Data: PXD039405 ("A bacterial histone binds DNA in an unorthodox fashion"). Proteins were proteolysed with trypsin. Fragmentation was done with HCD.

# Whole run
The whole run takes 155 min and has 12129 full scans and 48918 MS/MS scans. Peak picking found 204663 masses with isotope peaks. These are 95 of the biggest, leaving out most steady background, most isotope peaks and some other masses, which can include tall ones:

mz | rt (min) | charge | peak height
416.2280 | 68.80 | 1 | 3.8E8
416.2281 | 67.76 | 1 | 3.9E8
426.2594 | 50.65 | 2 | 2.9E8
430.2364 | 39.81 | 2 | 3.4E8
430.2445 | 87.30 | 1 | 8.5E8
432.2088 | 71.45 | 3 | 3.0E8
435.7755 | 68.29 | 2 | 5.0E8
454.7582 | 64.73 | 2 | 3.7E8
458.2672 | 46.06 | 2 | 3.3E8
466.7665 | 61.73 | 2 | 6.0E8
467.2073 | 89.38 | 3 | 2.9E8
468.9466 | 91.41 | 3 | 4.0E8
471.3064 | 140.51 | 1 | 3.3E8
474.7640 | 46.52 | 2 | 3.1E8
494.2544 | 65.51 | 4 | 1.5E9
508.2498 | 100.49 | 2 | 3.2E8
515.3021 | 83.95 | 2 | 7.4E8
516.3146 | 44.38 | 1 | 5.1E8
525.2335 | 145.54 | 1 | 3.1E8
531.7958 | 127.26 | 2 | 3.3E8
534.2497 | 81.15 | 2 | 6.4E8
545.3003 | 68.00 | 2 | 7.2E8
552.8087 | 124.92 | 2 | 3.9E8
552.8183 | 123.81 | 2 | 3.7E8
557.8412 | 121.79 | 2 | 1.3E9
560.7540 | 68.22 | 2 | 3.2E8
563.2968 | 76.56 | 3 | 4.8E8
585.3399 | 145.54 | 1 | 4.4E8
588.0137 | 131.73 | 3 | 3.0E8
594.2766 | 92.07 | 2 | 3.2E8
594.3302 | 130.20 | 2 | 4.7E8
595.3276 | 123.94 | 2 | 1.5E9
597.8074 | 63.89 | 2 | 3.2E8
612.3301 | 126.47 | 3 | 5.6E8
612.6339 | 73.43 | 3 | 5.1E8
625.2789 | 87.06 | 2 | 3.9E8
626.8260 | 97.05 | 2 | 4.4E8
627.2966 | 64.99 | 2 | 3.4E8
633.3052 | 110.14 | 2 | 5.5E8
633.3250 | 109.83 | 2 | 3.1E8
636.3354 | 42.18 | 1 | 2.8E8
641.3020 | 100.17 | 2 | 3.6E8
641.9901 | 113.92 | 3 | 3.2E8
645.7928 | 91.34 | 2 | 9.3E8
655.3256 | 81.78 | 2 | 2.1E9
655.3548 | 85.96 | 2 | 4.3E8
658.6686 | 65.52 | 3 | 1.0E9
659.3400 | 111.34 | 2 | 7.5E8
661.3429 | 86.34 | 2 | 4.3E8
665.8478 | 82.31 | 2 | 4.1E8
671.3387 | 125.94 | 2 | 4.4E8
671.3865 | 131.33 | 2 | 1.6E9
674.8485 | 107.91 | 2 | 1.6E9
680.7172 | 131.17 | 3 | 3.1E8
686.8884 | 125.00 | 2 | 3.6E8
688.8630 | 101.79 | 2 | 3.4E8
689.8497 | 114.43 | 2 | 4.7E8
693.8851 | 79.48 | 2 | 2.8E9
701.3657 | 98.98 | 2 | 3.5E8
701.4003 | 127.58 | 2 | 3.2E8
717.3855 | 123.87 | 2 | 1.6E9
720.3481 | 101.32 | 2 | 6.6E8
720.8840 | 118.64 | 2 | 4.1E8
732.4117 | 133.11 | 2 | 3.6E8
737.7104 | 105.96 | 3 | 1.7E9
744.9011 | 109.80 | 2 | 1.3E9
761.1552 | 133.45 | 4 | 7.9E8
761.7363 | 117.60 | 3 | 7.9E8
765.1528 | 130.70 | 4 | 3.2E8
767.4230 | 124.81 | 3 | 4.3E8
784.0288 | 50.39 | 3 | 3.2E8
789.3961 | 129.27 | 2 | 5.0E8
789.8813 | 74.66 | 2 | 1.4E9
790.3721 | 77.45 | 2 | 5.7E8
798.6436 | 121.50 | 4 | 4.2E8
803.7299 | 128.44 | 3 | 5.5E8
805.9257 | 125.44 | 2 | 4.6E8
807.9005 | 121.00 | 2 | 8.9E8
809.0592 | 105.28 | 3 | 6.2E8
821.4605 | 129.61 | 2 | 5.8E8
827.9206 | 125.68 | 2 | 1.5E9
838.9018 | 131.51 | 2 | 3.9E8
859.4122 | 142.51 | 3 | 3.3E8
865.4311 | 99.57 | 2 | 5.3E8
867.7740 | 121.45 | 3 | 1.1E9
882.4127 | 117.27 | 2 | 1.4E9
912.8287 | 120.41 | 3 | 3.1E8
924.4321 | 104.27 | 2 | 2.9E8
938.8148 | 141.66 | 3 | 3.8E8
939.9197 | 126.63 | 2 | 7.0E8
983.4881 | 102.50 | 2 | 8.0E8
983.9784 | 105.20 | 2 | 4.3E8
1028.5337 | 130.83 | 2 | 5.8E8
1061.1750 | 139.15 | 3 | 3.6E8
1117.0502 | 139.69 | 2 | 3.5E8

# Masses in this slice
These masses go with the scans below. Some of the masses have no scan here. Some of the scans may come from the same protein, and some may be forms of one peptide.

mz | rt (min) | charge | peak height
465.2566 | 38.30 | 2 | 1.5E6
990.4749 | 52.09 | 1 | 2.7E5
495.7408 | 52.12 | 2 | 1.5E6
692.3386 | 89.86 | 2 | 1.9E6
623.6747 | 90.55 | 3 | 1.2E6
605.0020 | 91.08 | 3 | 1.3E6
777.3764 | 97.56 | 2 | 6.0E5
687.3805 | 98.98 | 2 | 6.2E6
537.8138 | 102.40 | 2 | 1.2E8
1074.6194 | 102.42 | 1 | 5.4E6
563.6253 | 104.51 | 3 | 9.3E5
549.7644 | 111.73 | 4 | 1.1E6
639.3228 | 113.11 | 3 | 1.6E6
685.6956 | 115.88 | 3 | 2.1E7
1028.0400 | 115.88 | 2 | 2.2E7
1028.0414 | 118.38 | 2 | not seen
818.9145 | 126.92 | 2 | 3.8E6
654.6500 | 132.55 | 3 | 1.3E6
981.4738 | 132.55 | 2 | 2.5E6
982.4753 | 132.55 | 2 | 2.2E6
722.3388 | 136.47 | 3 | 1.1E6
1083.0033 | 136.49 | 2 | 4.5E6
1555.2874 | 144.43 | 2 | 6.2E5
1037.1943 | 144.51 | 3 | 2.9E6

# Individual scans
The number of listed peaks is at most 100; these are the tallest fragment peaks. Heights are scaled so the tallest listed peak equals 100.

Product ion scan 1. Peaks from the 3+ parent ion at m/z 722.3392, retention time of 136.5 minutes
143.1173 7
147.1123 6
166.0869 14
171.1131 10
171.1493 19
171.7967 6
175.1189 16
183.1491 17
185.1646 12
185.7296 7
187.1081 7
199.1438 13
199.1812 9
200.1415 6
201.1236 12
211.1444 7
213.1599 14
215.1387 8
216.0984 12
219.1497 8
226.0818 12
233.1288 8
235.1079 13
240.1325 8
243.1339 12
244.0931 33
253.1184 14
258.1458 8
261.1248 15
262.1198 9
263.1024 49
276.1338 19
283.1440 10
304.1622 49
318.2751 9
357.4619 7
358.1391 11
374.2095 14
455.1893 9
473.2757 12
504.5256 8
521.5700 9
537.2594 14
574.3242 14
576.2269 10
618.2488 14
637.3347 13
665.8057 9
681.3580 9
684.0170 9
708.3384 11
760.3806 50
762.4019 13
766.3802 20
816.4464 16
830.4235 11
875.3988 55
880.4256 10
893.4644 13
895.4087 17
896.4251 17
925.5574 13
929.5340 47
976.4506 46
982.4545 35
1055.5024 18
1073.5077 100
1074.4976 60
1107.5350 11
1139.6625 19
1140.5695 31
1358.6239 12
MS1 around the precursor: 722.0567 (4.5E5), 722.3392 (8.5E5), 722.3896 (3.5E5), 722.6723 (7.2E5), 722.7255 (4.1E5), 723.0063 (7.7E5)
Peaks accounted for: y1 = 175.1189; y5 = 760.3806; y6 = 875.3988; y7 = 976.4506; y8 = 1073.5077; y8 2+ = 537.2594; b2 = 244.0931; b3 = 358.1391; b4 = 455.1893; b5 = 618.2488; y8-H2O = 1055.5024; b2-H2O = 226.0818; b9-H2O = 1074.4976; a2 = 216.0984; int. PYI = 374.2095; int. PYIV = 473.2757
Peptide matches:
- NENPYIVFDPTDFQFYR, 0.99
Protein: Uncharacterized protein (Bd0086, Q6MRJ3)
Looks chimeric with: VVYFESVSNPILEIADLQK, charge 3, m/z 722.06; its peaks: y1 = 147.1123; b2 = 199.1438; y5 = 574.3242; y7 = 816.4464; y8 = 929.5340; y10 = 1139.6625

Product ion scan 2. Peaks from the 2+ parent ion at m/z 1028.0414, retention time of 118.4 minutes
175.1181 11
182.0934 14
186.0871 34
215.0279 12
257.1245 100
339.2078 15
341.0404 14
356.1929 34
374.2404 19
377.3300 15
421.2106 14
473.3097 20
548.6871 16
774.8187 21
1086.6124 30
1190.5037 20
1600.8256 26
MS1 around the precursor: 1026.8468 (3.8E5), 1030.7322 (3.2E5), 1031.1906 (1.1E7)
Peaks accounted for: y3 = 374.2404; y4 = 473.3097; y10 = 1086.6124; y15 = 1600.8256; b2 = 186.0871; b3 = 257.1245; b4 = 356.1929
Peptide matches:
- GQAVVNGDEVSAENIVVNLK, 0.90
Protein: Lipid/polyisoprenoid-binding YceI-like domain-containing protein (Bd2527, Q6MK83)

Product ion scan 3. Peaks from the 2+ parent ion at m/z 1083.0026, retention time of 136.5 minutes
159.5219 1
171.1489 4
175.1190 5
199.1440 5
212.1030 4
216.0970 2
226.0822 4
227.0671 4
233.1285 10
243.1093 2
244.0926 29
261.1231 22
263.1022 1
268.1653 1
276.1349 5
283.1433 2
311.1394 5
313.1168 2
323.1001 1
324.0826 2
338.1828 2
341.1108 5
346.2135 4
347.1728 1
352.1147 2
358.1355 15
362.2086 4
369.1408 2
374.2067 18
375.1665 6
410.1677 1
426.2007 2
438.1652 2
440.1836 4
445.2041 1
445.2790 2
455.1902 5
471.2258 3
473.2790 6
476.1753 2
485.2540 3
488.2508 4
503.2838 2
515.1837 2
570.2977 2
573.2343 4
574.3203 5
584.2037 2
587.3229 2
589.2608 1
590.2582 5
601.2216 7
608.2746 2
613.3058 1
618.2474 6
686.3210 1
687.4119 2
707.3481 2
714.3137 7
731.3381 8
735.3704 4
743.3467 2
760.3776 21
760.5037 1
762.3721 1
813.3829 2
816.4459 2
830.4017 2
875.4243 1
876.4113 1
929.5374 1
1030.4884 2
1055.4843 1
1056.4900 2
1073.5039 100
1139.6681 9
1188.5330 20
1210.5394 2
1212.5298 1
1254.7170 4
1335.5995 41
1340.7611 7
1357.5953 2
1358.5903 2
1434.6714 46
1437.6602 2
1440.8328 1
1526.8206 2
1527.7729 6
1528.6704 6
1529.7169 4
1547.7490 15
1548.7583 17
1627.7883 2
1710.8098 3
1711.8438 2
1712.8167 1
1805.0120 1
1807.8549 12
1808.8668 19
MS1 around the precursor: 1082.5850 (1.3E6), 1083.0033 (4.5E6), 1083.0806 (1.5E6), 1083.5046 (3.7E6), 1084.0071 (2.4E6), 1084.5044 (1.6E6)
Same neutral mass as scan 1, at another charge and at about the same time. Recurring here: scan 1's b2, b3, b4, b5, y1, y5 and y8.
Peaks accounted for: y1 = 175.1190; y2 = 338.1828; y3 = 485.2540; y4 = 613.3058; y5 = 760.3776; y8 = 1073.5039; y9 = 1188.5330; y10 = 1335.5995; y11 = 1434.6714; y12 = 1547.7490; y13 = 1710.8098; y14 = 1807.8549; b2 = 244.0926; b3 = 358.1355; b4 = 455.1902; b5 = 618.2474; b6 = 731.3381; b7 = 830.4017; y5-NH3 = 743.3467; y8-H2O = 1055.4843; y8-NH3 = 1056.4900; b2-H2O = 226.0822; b2-NH3 = 227.0671; b3-NH3 = 341.1108; b4-NH3 = 438.1652; b5-NH3 = 601.2216; b6-NH3 = 714.3137; b7-NH3 = 813.3829; a2 = 216.0970; a5 = 590.2582; int. NP = 212.1030; int. PY-CO = 233.1285; int. PY = 261.1231; int. FD = 263.1022; int. FQ = 276.1349; int. FY-CO = 283.1433; int. FY = 311.1394; int. PYI = 374.2067; int. NPY = 375.1665; int. PYIV = 473.2790; int. NPYI = 488.2508; int. PTDFQ = 589.2608; int. PYIVFD = 735.3704; y12 isotope = 1548.7583; y14 isotope = 1808.8668
Peptide matches:
- NENPYIVFDPTDFQFYR, 0.99
Protein: Uncharacterized protein (Bd0086, Q6MRJ3)
Looks chimeric with: VVYFESVSNPILEIADLQK, charge 2, m/z 1082.58; its peaks: b2 = 199.1440; b3 = 362.2086; y4 = 503.2838; y5 = 574.3203; y7 = 816.4459; y10 = 1139.6681

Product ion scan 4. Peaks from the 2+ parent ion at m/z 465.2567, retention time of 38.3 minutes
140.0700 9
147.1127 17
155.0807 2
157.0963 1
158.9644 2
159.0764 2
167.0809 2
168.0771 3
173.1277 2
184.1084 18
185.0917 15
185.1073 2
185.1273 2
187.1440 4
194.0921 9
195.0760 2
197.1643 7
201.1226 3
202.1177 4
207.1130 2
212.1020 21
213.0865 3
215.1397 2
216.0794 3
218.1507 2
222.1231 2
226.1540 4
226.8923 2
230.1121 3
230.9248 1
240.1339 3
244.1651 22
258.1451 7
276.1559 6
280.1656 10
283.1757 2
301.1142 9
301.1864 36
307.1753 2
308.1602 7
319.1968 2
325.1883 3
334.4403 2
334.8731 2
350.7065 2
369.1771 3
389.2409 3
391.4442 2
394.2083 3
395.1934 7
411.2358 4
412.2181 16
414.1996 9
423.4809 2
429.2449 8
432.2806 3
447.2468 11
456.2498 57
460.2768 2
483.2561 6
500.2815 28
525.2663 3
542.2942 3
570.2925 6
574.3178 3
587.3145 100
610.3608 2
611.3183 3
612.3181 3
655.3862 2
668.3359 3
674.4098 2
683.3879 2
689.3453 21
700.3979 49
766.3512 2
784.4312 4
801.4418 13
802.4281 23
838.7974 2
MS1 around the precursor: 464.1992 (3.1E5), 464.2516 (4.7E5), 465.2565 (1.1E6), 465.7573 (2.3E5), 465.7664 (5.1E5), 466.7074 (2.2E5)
Peaks accounted for: y1 = 147.1127; y2 = 244.1651; y3 = 301.1864; y4 = 429.2449; y5 = 500.2815; y6 = 587.3145; y7 = 700.3979; y7 2+ = 350.7065; y8 = 801.4418; b2 = 230.1121; y2-H2O = 226.1540; y3-H2O = 283.1757; y4-H2O = 411.2358; y6-NH3 = 570.2925; b2-H2O = 212.1020; b2-NH3 = 213.0865; b3-H2O = 325.1883; b4-H2O = 412.2181; b5-H2O = 483.2561; b6-H2O = 611.3183; b7-H2O = 668.3359; a2 = 202.1177; prec-H2O 2+ = 456.2498; int. GP = 155.0807; int. SA = 159.0764; int. IS-CO = 173.1277; int. TI-CO = 187.1440; int. IS = 201.1226; int. TI = 215.1397
Peptide matches:
- QTISAQGPK, 0.99
Protein: Uncharacterized protein (Bd0086, Q6MRJ3)
Looks chimeric with: KIDNALEK, charge 2, m/z 465.77; its peaks: y2 = 276.1559; y3 = 389.2409; y4 = 460.2768; b5 = 542.2942; y5 = 574.3178; y6 = 689.3453; y7 = 802.4281

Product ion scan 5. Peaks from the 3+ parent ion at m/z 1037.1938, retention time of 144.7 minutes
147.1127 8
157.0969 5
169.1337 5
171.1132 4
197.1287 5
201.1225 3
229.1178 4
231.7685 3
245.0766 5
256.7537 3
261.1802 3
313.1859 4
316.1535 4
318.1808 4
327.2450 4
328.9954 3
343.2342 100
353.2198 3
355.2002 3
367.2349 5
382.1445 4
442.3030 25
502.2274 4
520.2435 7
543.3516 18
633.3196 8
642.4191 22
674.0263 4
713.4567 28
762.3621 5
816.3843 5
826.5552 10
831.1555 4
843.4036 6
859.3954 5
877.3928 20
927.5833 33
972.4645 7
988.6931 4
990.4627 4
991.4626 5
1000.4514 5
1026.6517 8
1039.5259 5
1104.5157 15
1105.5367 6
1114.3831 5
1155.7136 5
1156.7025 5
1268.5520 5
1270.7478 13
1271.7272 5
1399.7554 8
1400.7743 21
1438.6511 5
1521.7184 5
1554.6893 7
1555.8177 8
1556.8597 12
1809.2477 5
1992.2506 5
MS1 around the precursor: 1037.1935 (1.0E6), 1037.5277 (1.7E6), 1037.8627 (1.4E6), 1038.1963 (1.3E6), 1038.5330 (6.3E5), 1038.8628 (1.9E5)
Peaks accounted for: y1 = 147.1127; y3 = 343.2342; y4 = 442.3030; y5 = 543.3516; y6 = 642.4191; y7 = 713.4567; y8 = 826.5552; y9 = 927.5833; y10 = 1026.6517; y11 = 1155.7136; y12 = 1270.7478; y13 = 1399.7554; b2 = 201.1225; b3 = 316.1535; b5 = 520.2435; b6 = 633.3196; b7 = 762.3621; b8 = 877.3928; b9 = 990.4627; b10 = 1104.5157; b14 = 1554.6893; b5-H2O = 502.2274; b8-H2O = 859.3954; b9-H2O = 972.4645; int. GV = 157.0969; int. VP-CO = 169.1337; int. GI = 171.1132; int. VP = 197.1287; int. DI = 229.1178; int. ED = 245.0766; int. GVGV = 313.1859; int. FGI = 318.1808; b9 isotope = 991.4626
Peptide matches:
- LSDFGIEDINYMGVGVEDEVTLAVTVPVK, 0.99
Protein: Lipid/polyisoprenoid-binding YceI-like domain-containing protein (Bd2527, Q6MK83)

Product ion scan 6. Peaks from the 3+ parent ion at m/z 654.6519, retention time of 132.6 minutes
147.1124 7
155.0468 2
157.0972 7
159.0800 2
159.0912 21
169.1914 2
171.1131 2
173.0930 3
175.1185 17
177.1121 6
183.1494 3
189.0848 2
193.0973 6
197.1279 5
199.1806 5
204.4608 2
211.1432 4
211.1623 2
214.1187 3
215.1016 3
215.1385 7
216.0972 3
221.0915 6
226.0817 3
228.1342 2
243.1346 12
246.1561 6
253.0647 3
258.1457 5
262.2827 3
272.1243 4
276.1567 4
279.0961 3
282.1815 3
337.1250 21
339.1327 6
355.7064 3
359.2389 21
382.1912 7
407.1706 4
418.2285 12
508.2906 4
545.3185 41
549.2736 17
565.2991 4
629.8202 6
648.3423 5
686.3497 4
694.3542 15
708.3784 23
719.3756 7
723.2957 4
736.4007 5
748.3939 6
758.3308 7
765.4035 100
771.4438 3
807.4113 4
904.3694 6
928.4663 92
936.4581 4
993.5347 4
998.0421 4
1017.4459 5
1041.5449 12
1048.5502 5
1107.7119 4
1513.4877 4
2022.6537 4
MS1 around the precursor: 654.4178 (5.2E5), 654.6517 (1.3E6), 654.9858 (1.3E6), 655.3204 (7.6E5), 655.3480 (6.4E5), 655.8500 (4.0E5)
Peaks accounted for: y1 = 175.1185; y2 = 246.1561; y3 = 359.2389; y4 = 545.3185; y5 = 708.3784; y6 = 765.4035; y7 = 928.4663; y8 = 1041.5449; b2 = 157.0972; b8 = 758.3308; b9-NH3 = 904.3694; b10-NH3 = 1017.4459; a3 = 258.1457; int. YG-CO = 193.0973; int. VD = 215.1016; int. YG = 221.0915; int. GVD = 272.1243; int. DY = 279.0961; int. GYW = 407.1706; imm(W) = 159.0912
Peptide matches:
- GVENSGVDYLYGYWLAR, 0.99
Protein: Uncharacterized protein (Bd0086, Q6MRJ3)

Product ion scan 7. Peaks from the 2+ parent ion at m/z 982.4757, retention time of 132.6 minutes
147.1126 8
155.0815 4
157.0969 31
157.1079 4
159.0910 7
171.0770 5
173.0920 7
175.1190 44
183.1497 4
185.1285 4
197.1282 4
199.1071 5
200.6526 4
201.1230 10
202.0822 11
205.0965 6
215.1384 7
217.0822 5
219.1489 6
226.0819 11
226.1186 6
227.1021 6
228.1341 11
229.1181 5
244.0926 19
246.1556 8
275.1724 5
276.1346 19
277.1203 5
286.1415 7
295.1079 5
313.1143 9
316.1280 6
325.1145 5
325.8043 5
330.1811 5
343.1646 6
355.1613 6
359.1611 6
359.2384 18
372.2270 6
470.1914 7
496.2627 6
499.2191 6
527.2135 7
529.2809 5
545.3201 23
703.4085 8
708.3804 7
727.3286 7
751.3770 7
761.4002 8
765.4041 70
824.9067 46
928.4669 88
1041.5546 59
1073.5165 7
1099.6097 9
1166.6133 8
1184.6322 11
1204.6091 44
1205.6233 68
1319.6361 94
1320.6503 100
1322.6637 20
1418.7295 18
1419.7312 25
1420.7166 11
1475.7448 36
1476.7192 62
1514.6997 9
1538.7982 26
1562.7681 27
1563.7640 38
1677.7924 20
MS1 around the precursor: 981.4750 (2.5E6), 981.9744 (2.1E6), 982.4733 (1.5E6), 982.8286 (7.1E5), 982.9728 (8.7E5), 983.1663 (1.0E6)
Peaks accounted for: y1 = 175.1190; y2 = 246.1556; y3 = 359.2384; y4 = 545.3201; y5 = 708.3804; y6 = 765.4041; y7 = 928.4669; y8 = 1041.5546; y9 = 1204.6091; y10 = 1319.6361; y11 = 1418.7295; y12 = 1475.7448; y13 = 1562.7681; b2 = 157.0969; b3 = 286.1415; y1-H2O = 157.1079; b5-NH3 = 470.1914; b6-NH3 = 527.2135; int. LA = 185.1285; int. VE-CO = 201.1230; int. NS = 202.0822; int. EN-H2O = 226.0819; int. VE = 229.1181; int. EN = 244.0926; imm(W) = 159.0910; y10 isotope = 1320.6503; y11 isotope = 1419.7312; y13 isotope = 1563.7640
Peptide matches:
- GVENSGVDYLYGYWLAR isolated at M+2, 0.75
- GVEN(+0.98)SGVDYLYGYWLAR isolated at M+1, 0.20
A deamidated peptide is hard to tell from a heavier isotope of the unmodified one.
Protein: Uncharacterized protein (Bd0086, Q6MRJ3)

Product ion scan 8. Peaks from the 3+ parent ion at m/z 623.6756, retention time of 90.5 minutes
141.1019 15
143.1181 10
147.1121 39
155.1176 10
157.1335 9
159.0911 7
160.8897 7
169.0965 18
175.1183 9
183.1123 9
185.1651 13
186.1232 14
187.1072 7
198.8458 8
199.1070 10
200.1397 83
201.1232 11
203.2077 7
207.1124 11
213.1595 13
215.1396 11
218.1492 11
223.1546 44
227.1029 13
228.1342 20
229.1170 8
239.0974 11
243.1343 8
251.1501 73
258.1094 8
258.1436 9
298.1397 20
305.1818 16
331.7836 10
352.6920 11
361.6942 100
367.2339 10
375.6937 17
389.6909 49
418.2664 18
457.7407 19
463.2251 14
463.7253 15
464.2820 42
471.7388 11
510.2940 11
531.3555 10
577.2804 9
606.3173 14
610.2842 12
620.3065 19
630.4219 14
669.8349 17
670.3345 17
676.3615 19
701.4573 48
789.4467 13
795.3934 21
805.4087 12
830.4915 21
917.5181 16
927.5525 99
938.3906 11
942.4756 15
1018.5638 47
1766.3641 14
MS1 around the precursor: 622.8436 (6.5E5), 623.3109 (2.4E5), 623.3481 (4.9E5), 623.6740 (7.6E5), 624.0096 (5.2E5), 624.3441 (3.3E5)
Peaks accounted for: y1 = 147.1121; y2 = 218.1492; y3 = 305.1818; y4 = 418.2664; y5 = 531.3555; y6 = 630.4219; y7 = 701.4573; y8 = 830.4915; y9 = 927.5525; y9 2+ = 464.2820; b2 = 251.1501; b5 = 610.2842; b6 = 795.3934; b7 = 942.4756; b7 2+ = 471.7388; b10 2+ = 620.3065; b11 2+ = 669.8349; y2-H2O = 200.1397; y2-NH3 = 201.1232; b4-H2O = 463.2251; b6-NH3 2+ = 389.6909; a2 = 223.1546; int. VL-CO = 185.1651; int. PE-CO = 199.1070; int. VL = 213.1595; int. LE-CO = 215.1396; int. PE = 227.1029; int. LE = 243.1343; int. PEA = 298.1397; int. PEAVL = 510.2940; b11 2+ isotope = 670.3345
Peptide matches:
- HLETEK(+57.02)FPEAVLLSAK, 0.75
Protein: Lipid/polyisoprenoid-binding YceI-like domain-containing protein (Bd2527, Q6MK83), if the peptide is right

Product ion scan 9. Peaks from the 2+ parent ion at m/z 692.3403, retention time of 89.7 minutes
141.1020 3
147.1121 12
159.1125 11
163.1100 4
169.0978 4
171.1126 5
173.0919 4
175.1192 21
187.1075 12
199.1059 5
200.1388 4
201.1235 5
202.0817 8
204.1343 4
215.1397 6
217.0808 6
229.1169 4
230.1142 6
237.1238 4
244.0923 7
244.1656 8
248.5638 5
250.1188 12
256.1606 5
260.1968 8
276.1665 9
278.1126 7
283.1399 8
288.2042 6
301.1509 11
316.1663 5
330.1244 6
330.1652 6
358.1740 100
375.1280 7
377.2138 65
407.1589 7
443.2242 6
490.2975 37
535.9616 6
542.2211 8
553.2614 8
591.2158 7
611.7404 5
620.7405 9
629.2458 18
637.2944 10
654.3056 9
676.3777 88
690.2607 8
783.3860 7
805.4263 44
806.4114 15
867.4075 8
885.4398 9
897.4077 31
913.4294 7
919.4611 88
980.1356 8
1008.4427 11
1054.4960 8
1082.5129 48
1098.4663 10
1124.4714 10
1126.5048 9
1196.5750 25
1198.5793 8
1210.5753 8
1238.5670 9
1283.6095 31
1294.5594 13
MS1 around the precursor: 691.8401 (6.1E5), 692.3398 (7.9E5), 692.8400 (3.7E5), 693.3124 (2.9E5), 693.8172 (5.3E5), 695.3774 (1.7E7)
Peaks accounted for: y1 = 175.1192; y2 = 276.1665; y3 = 377.2138; y4 = 490.2975; y5 = 676.3777; y6 = 805.4263; y7 = 919.4611; y9 = 1196.5750; y10 = 1283.6095; b2 = 187.1075; b3 = 301.1509; b2-H2O = 169.0978; b3-H2O = 283.1399; a2 = 159.1125; int. SN = 202.0817; int. IT = 215.1397; int. NE = 244.0923; int. NY-CO = 250.1188; int. NY = 278.1126; int. YNE = 407.1589
Peptide matches:
- VSNYNEWITTR isolated at M+1, 0.99
Protein: Uncharacterized protein (Bd0086, Q6MRJ3)

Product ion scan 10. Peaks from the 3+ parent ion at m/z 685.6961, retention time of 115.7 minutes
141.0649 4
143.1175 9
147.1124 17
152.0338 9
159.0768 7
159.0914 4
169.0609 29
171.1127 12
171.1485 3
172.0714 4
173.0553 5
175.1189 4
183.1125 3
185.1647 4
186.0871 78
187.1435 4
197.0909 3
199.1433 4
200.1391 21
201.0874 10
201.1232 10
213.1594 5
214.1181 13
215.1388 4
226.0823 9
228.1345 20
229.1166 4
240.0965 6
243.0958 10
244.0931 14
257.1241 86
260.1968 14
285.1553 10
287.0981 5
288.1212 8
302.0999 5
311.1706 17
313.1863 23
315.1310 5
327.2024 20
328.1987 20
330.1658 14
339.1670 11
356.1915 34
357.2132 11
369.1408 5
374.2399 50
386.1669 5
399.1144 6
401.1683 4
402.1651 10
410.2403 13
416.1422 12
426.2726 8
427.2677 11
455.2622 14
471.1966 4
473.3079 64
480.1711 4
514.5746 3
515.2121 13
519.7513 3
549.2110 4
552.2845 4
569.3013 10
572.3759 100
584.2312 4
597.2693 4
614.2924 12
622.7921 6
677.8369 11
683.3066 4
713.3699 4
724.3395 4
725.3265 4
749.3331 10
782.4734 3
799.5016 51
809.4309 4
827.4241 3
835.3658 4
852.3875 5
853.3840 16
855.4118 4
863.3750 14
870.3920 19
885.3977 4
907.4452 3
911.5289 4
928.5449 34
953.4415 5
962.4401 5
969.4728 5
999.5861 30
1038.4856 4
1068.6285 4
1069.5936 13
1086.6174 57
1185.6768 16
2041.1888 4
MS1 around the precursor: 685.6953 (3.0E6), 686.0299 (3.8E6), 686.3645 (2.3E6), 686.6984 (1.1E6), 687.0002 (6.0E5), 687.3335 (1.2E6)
Same neutral mass as scan 2, at another charge, but 3 min earlier. The peaks in common include scan 2's b2, b3, b4, y3, y4 and y10.
Peaks accounted for: y1 = 147.1124; y2 = 260.1968; y3 = 374.2399; y4 = 473.3079; y5 = 572.3759; y7 = 799.5016; y8 = 928.5449; y9 = 999.5861; y10 = 1086.6174; y11 = 1185.6768; b2 = 186.0871; b3 = 257.1241; b4 = 356.1915; b5 = 455.2622; b6 = 569.3013; b9 = 870.3920; y3-NH3 = 357.2132; y7-NH3 = 782.4734; y10-NH3 = 1069.5936; b2-NH3 = 169.0609; b3-NH3 = 240.0965; b4-NH3 = 339.1670; b9-H2O = 852.3875; b11-H2O = 1038.4856; a4 = 328.1987; a5 = 427.2677; int. SA-H2O = 141.0649; int. AV-CO = 143.1175; int. SA = 159.0768; int. AV = 171.1127; int. VV-CO = 171.1485; int. NG = 172.0714; int. GD = 173.0553; int. IV-CO = 185.1647; int. VV = 199.1433; int. NI-CO = 200.1391; int. AE = 201.0874; int. EV-CO = 201.1232; int. IV = 213.1594; int. VN = 214.1181; int. EN-H2O = 226.0823; int. NI = 228.1345; int. EV = 229.1166; int. EN = 244.0931; int. NGD = 287.0981; int. SAE = 288.1212; int. GDE = 302.0999; int. VVN = 313.1863; int. AEN = 315.1310; int. NIV = 327.2024; int. VNGD = 386.1669; int. GDEV = 401.1683; int. NGDE = 416.1422; int. NIVV = 426.2726
Peptide matches:
- GQAVVNGDEVSAENIVVNLK, 0.99
Protein: Lipid/polyisoprenoid-binding YceI-like domain-containing protein (Bd2527, Q6MK83)

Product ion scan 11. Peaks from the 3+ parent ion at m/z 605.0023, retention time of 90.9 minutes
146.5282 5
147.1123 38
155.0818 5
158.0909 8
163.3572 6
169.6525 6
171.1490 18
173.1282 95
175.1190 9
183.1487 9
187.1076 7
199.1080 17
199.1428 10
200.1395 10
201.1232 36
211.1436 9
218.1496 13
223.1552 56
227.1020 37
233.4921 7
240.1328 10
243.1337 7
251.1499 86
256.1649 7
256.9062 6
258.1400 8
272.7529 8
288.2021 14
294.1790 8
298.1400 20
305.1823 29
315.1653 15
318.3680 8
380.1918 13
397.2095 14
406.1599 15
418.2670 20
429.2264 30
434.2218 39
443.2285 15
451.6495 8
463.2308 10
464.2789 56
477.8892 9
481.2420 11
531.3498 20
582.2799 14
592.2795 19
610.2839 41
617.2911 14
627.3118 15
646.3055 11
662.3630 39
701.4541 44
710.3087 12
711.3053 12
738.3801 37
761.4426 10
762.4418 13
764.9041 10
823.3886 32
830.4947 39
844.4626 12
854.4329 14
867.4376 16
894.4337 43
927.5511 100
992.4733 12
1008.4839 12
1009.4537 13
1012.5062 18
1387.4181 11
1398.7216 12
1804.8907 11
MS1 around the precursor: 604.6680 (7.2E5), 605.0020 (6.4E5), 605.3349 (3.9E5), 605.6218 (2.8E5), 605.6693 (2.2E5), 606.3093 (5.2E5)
Peaks accounted for: y1 = 147.1123; y2 = 218.1496; y3 = 305.1823; y4 = 418.2670; y5 = 531.3498; y7 = 701.4541; y8 = 830.4947; y9 = 927.5511; y9 2+ = 464.2789; b2 = 251.1499; b3 = 380.1918; b4 = 481.2420; b5 = 610.2839; b6 = 738.3801; b7 2+ = 443.2285; y2-H2O = 200.1395; y2-NH3 = 201.1232; b4-H2O = 463.2308; b5-H2O = 592.2795; b7-H2O = 867.4376; b7-H2O 2+ = 434.2218; a2 = 223.1552; int. PE-CO = 199.1080; int. PE = 227.1020; int. LE = 243.1337; int. PEA = 298.1400; int. PEAV = 397.2095
Peptide matches:
- HLETEKFPEAVLLSAK isolated at M+1, 0.99
Protein: Lipid/polyisoprenoid-binding YceI-like domain-containing protein (Bd2527, Q6MK83)

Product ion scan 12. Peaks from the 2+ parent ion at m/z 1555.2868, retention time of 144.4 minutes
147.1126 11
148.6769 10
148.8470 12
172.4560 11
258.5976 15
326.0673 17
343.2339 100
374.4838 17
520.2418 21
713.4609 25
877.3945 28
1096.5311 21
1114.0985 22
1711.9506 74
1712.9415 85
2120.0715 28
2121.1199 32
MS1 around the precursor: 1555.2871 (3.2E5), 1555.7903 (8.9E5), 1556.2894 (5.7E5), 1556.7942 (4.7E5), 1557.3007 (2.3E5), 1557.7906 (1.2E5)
The same neutral mass as scan 5, in a different charge state and at about the same time. Recurring here: scan 5's b5, b8, y1, y3 and y7.
Peaks accounted for: y1 = 147.1126; y3 = 343.2339; y7 = 713.4609; y17 = 1711.9506; y20 = 2120.0715; b5 = 520.2418; b8 = 877.3945; y17 isotope = 1712.9415
Peptide matches:
- LSDFGIEDINYMGVGVEDEVTLAVTVPVK, 0.90
Protein: Lipid/polyisoprenoid-binding YceI-like domain-containing protein (Bd2527, Q6MK83)

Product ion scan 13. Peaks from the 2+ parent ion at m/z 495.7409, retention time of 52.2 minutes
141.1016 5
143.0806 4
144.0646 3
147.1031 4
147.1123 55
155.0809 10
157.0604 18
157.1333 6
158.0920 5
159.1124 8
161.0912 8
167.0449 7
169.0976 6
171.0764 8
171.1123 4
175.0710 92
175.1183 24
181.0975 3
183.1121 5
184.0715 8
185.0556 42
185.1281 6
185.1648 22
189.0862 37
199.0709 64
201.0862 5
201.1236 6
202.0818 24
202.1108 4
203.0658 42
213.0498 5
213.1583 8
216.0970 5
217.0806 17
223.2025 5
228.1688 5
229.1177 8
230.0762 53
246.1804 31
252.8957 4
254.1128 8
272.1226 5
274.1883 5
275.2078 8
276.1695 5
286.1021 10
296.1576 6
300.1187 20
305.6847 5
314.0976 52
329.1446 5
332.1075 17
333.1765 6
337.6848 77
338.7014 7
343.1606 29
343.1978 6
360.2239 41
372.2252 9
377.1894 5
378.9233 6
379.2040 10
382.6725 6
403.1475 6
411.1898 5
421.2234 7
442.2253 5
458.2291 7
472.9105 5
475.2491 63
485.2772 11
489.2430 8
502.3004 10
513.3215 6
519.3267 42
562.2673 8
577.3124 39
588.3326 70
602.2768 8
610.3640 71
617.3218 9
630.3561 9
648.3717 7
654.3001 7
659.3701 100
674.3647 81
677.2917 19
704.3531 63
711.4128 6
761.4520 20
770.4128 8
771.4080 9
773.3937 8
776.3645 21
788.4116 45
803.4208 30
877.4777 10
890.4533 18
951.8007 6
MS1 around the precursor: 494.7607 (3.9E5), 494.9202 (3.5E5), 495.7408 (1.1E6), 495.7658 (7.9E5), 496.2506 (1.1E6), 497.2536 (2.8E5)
Peaks accounted for: y1 = 147.1123; y2 = 246.1804; y3 = 360.2239; y4 = 475.2491; y5 = 588.3326; y6 = 659.3701; y7 = 788.4116; b2 = 203.0658; b3 = 332.1075; b4 = 403.1475; y2-H2O = 228.1688; y3-NH3 = 343.1978; b2-H2O = 185.0556; b3-H2O = 314.0976; a2 = 175.0710; int. DNV = 329.1446; int. LDN = 343.1606; int. LDNV = 442.2253
Peptide matches:
- DSEALDNVK, 0.99
Protein: Uncharacterized protein (Bd0086, Q6MRJ3)

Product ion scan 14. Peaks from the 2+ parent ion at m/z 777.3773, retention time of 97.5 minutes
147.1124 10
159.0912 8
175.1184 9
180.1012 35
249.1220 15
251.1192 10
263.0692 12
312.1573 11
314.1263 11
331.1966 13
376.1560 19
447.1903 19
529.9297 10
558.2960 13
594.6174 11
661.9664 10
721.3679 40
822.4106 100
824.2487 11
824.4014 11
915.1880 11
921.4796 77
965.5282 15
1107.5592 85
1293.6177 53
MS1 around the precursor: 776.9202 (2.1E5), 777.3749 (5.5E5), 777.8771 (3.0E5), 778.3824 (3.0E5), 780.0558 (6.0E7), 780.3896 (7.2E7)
Peaks accounted for: y1 = 175.1184; y5 = 558.2960; y6 = 721.3679; y7 = 822.4106; y8 = 921.4796; y9 = 1107.5592; y11 = 1293.6177; b3 = 376.1560; b4 = 447.1903; b3-CH4SO = 312.1573; int. M(+15.99)D = 263.0692; imm(W) = 159.0912
Peptide matches:
- LM(+15.99)DAWVTYSPAQR, 0.99
Protein: Uncharacterized protein (Bd0086, Q6MRJ3)

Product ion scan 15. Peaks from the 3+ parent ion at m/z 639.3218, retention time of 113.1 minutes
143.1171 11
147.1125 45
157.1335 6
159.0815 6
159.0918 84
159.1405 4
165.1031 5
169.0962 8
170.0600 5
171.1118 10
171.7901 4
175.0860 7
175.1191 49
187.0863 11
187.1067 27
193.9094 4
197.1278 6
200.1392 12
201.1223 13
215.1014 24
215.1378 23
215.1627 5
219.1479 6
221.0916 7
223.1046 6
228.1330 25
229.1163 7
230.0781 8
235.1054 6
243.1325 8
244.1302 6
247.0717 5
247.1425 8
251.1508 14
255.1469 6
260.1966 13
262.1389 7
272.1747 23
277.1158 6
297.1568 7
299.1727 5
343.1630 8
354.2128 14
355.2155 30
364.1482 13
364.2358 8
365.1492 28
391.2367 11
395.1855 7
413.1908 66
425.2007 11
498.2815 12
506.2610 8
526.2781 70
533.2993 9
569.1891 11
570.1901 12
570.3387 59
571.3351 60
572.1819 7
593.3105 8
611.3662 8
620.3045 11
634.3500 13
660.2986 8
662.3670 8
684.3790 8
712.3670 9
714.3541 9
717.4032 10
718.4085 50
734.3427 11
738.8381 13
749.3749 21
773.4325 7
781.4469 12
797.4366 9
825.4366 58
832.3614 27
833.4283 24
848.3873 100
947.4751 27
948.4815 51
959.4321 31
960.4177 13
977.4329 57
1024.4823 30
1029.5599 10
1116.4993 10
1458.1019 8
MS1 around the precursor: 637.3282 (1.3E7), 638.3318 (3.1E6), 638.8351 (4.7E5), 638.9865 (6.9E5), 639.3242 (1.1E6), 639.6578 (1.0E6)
Peaks accounted for: y1 = 147.1125; y2 = 260.1966; y3 = 391.2367; y4 = 506.2610; y5 = 620.3045; y6 = 734.3427; y8 = 848.3873; y9 = 977.4329; b3 = 413.1908; b4 = 526.2781; b6 = 825.4366; y9-H2O = 959.4321; y9-NH3 = 960.4177; b3-H2O = 395.1855; a4 = 498.2815; a6 = 797.4366; int. HLI = 364.2358; imm(W) = 159.0918
Peptide matches:
- FQHLIWLEGGNNDMIK isolated at M+1, 0.99
Protein: Uncharacterized protein (Bd0086, Q6MRJ3)

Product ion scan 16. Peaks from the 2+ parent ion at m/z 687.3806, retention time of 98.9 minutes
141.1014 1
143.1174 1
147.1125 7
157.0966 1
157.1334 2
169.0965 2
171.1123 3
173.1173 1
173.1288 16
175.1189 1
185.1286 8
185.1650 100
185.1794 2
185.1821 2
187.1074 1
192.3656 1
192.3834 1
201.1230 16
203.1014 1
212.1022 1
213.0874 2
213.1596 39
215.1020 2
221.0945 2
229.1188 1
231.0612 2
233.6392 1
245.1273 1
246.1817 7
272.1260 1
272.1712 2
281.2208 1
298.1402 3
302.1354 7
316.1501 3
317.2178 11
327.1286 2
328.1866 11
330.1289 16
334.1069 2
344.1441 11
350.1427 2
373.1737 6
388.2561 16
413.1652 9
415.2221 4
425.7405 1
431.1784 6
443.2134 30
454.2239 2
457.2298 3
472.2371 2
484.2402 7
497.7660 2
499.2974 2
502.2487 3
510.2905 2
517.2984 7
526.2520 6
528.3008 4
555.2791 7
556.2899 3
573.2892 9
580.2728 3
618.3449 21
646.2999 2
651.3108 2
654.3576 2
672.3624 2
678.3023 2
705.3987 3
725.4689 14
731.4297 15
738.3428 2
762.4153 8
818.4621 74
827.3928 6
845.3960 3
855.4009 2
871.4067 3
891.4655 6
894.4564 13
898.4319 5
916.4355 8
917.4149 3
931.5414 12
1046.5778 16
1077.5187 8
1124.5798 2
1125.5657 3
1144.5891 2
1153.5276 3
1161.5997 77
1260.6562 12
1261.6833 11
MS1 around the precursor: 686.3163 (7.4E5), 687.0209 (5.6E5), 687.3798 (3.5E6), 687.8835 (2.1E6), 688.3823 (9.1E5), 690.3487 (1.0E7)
Peaks accounted for: y1 = 147.1125; y2 = 246.1817; y3 = 317.2178; y4 = 388.2561; y5 = 517.2984; y6 = 618.3449; y7 = 731.4297; y8 = 818.4621; y9 = 931.5414; y10 = 1046.5778; y11 = 1161.5997; y12 = 1260.6562; b2 = 213.1596; b3 = 328.1866; b4 = 443.2134; a2 = 185.1650; int. AV-CO = 143.1174; int. AV = 171.1123; int. IS-CO = 173.1288; int. VD-CO = 187.1074; int. IS = 201.1230; int. VD = 215.1020; int. DI = 229.1188; int. DD = 231.0612; int. EAA = 272.1260; int. DIS-H2O = 298.1402; int. TEA = 302.1354; int. DIS = 316.1501; int. VDD = 330.1289; int. DDI = 344.1441; int. TEAA = 373.1737; int. DDIS = 431.1784
Peptide matches:
- IVDDISITEAAVK, 0.99
Protein: Uncharacterized protein (Bd0086, Q6MRJ3)

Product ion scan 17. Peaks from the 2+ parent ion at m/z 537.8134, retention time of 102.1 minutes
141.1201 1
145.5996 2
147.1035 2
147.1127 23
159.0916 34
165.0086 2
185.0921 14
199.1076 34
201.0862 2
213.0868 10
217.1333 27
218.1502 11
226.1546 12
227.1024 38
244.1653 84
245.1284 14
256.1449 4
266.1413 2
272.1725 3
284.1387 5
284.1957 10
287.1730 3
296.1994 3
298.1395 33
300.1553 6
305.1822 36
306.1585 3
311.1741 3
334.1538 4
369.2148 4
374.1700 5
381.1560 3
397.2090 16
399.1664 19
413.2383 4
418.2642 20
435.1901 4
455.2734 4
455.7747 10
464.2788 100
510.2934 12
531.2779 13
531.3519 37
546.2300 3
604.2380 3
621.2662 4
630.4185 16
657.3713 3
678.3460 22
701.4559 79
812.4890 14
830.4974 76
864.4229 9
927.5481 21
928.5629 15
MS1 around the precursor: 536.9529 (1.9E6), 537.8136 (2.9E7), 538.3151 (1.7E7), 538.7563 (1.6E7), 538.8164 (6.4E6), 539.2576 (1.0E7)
Peaks accounted for: y1 = 147.1127; y2 = 218.1502; y3 = 305.1822; y4 = 418.2642; y5 = 531.3519; y6 = 630.4185; y7 = 701.4559; y8 = 830.4974; y9 = 927.5481; y9 2+ = 464.2788; b2 = 245.1284; b3 = 374.1700; y3-H2O = 287.1730; y8-H2O = 812.4890; y9-H2O 2+ = 455.2734; a2 = 217.1333; int. PE-CO = 199.1076; int. EA = 201.0862; int. PE = 227.1024; int. AVL = 284.1957; int. PEA = 298.1395; int. EAV = 300.1553; int. PEAV = 397.2090; int. EAVL = 413.2383; int. PEAVL = 510.2934
Peptide matches:
- FPEAVLLSAK, 0.99
Protein: Lipid/polyisoprenoid-binding YceI-like domain-containing protein (Bd2527, Q6MK83)
Looks chimeric with: DPWFTADPK, charge 2, m/z 538.76; its peaks: b2 = 213.0868; y2 = 244.1653; b3 = 399.1664; y5 = 531.2779; y6 = 678.3460; y7 = 864.4229

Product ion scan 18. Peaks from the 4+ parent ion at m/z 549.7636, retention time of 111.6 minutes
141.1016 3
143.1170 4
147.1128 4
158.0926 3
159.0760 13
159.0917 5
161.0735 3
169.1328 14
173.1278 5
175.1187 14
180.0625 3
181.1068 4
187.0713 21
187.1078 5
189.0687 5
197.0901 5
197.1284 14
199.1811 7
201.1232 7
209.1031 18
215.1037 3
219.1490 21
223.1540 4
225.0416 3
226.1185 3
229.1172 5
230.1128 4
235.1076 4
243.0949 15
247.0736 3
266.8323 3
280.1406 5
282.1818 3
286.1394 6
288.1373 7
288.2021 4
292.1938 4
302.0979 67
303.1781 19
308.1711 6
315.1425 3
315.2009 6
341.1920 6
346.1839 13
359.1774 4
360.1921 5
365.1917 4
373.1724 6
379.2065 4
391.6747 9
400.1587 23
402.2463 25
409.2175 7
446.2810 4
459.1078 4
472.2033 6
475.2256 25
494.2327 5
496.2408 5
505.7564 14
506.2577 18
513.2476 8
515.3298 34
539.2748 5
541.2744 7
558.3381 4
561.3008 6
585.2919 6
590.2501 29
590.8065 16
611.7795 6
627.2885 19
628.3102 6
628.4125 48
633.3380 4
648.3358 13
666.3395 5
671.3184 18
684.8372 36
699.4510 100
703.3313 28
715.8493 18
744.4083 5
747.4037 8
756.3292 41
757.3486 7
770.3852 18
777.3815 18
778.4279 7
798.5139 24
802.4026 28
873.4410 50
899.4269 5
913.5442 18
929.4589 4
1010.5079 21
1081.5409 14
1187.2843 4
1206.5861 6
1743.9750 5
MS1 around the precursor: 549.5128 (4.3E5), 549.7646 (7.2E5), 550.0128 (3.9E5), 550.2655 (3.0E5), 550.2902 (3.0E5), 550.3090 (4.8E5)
Peaks accounted for: y1 = 175.1187; y3 = 346.1839; y4 = 475.2256; y5 = 590.2501; y6 = 703.3313; y7 = 802.4026; y8 = 873.4410; y9 = 1010.5079; y9 2+ = 505.7564; y10 = 1081.5409; y10 2+ = 541.2744; y11 2+ = 590.8065; y13 2+ = 684.8372; b3 = 400.1587; b4 = 513.2476; b5 = 627.2885; b6 = 756.3292; y1-NH3 = 158.0926; a2 = 235.1076; int. AHA = 280.1406; int. GMV = 288.1373; int. VAH = 308.1711; int. AGMV = 359.1774; int. HIN = 365.1917; int. VAHA = 379.2065; int. LDEN = 472.2033; int. HINE = 494.2327; y9 2+ isotope = 506.2577
Peptide matches:
- DFHINEAGMVAHAVLDENGR isolated at M+1, 0.99
Protein: Uncharacterized protein (Bd0086, Q6MRJ3)

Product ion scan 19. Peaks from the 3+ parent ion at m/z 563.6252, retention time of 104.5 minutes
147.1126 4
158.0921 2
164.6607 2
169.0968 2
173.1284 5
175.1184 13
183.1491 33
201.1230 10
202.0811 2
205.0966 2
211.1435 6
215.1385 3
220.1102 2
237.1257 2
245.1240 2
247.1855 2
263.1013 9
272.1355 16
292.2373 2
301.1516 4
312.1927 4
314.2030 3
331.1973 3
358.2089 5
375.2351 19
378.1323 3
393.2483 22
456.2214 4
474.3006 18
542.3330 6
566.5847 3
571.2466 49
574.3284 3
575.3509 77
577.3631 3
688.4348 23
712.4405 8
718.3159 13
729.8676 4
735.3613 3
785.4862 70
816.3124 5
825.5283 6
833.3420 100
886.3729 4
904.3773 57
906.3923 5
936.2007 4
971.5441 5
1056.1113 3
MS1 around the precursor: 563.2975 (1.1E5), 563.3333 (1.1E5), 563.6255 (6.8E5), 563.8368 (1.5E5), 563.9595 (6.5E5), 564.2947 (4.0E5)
Peaks accounted for: y1 = 175.1184; y3 = 375.2351; y4 = 474.3006; y5 = 575.3509; y6 = 688.4348; y7 = 785.4862; y7 2+ = 393.2483; y9 = 971.5441; b2 = 272.1355; b4 = 456.2214; b5 = 571.2466; b6 = 718.3159; b7 = 833.3420; b8 = 904.3773; y1-NH3 = 158.0921; y2-NH3 = 245.1240; y3-NH3 = 358.2089; b7-NH3 = 816.3124; b8-H2O = 886.3729; int. AP = 169.0968; int. TV-CO = 173.1284; int. PI-CO = 183.1491; int. TV = 201.1230; int. PI = 211.1435; int. IT = 215.1385; int. DF = 263.1013; int. PIT = 312.1927; int. DFD = 378.1323
Peptide matches:
- RDPSDFDAPITVLSR, 0.99
Protein: Uncharacterized protein (Bd0086, Q6MRJ3)

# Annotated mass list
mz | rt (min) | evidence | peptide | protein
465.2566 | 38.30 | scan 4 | QTISAQGPK | Uncharacterized protein (Q6MRJ3)
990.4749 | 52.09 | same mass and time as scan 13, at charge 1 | DSEALDNVK | Uncharacterized protein (Q6MRJ3)
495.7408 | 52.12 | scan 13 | DSEALDNVK | Uncharacterized protein (Q6MRJ3)
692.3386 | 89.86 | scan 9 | VSNYNEWITTR isolated at M+1 | Uncharacterized protein (Q6MRJ3)
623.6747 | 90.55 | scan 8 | HLETEK(+57.02)FPEAVLLSAK (uncertain) | Lipid/polyisoprenoid-binding YceI-like domain-containing protein (Q6MK83), if the peptide is right
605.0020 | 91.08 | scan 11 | HLETEKFPEAVLLSAK isolated at M+1 | Lipid/polyisoprenoid-binding YceI-like domain-containing protein (Q6MK83)
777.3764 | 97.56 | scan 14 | LM(+15.99)DAWVTYSPAQR | Uncharacterized protein (Q6MRJ3)
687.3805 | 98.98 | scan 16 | IVDDISITEAAVK | Uncharacterized protein (Q6MRJ3)
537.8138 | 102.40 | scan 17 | FPEAVLLSAK | Lipid/polyisoprenoid-binding YceI-like domain-containing protein (Q6MK83)
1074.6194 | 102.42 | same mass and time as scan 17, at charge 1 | FPEAVLLSAK | Lipid/polyisoprenoid-binding YceI-like domain-containing protein (Q6MK83)
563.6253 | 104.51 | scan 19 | RDPSDFDAPITVLSR | Uncharacterized protein (Q6MRJ3)
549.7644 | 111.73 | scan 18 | DFHINEAGMVAHAVLDENGR isolated at M+1 | Uncharacterized protein (Q6MRJ3)
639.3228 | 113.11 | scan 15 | FQHLIWLEGGNNDMIK isolated at M+1 | Uncharacterized protein (Q6MRJ3)
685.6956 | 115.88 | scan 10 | GQAVVNGDEVSAENIVVNLK | Lipid/polyisoprenoid-binding YceI-like domain-containing protein (Q6MK83)
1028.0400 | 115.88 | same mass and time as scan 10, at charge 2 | GQAVVNGDEVSAENIVVNLK | Lipid/polyisoprenoid-binding YceI-like domain-containing protein (Q6MK83)
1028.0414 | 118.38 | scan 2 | GQAVVNGDEVSAENIVVNLK | Lipid/polyisoprenoid-binding YceI-like domain-containing protein (Q6MK83)
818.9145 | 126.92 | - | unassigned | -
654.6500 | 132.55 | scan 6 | GVENSGVDYLYGYWLAR | Uncharacterized protein (Q6MRJ3)
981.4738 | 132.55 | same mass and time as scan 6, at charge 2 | GVENSGVDYLYGYWLAR | Uncharacterized protein (Q6MRJ3)
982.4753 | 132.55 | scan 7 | GVENSGVDYLYGYWLAR isolated at M+2 (uncertain) | Uncharacterized protein (Q6MRJ3)
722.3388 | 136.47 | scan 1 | NENPYIVFDPTDFQFYR | Uncharacterized protein (Q6MRJ3)
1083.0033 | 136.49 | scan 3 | NENPYIVFDPTDFQFYR | Uncharacterized protein (Q6MRJ3)
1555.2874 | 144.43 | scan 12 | LSDFGIEDINYMGVGVEDEVTLAVTVPVK | Lipid/polyisoprenoid-binding YceI-like domain-containing protein (Q6MK83)
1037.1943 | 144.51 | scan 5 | LSDFGIEDINYMGVGVEDEVTLAVTVPVK | Lipid/polyisoprenoid-binding YceI-like domain-containing protein (Q6MK83)

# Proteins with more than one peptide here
- Scans 1, 3, 4, 6, 7, 9, 13, 14, 15, 16, 18 and 19: 10 peptides of Uncharacterized protein (Bd0086, Q6MRJ3). These scans cover residues 136-150, 167-177, 191-199, 234-250, 262-274, 295-314, 344-352, 395-410, 535-547 and 668-684 of its 692 residues.
- Scans 2, 5, 10, 11, 12 and 17: 4 peptides of Lipid/polyisoprenoid-binding YceI-like domain-containing protein (Bd2527, Q6MK83). These scans cover residues 43-62, 78-93 and 131-159 of its 159 residues. Scan 8 may belong here too.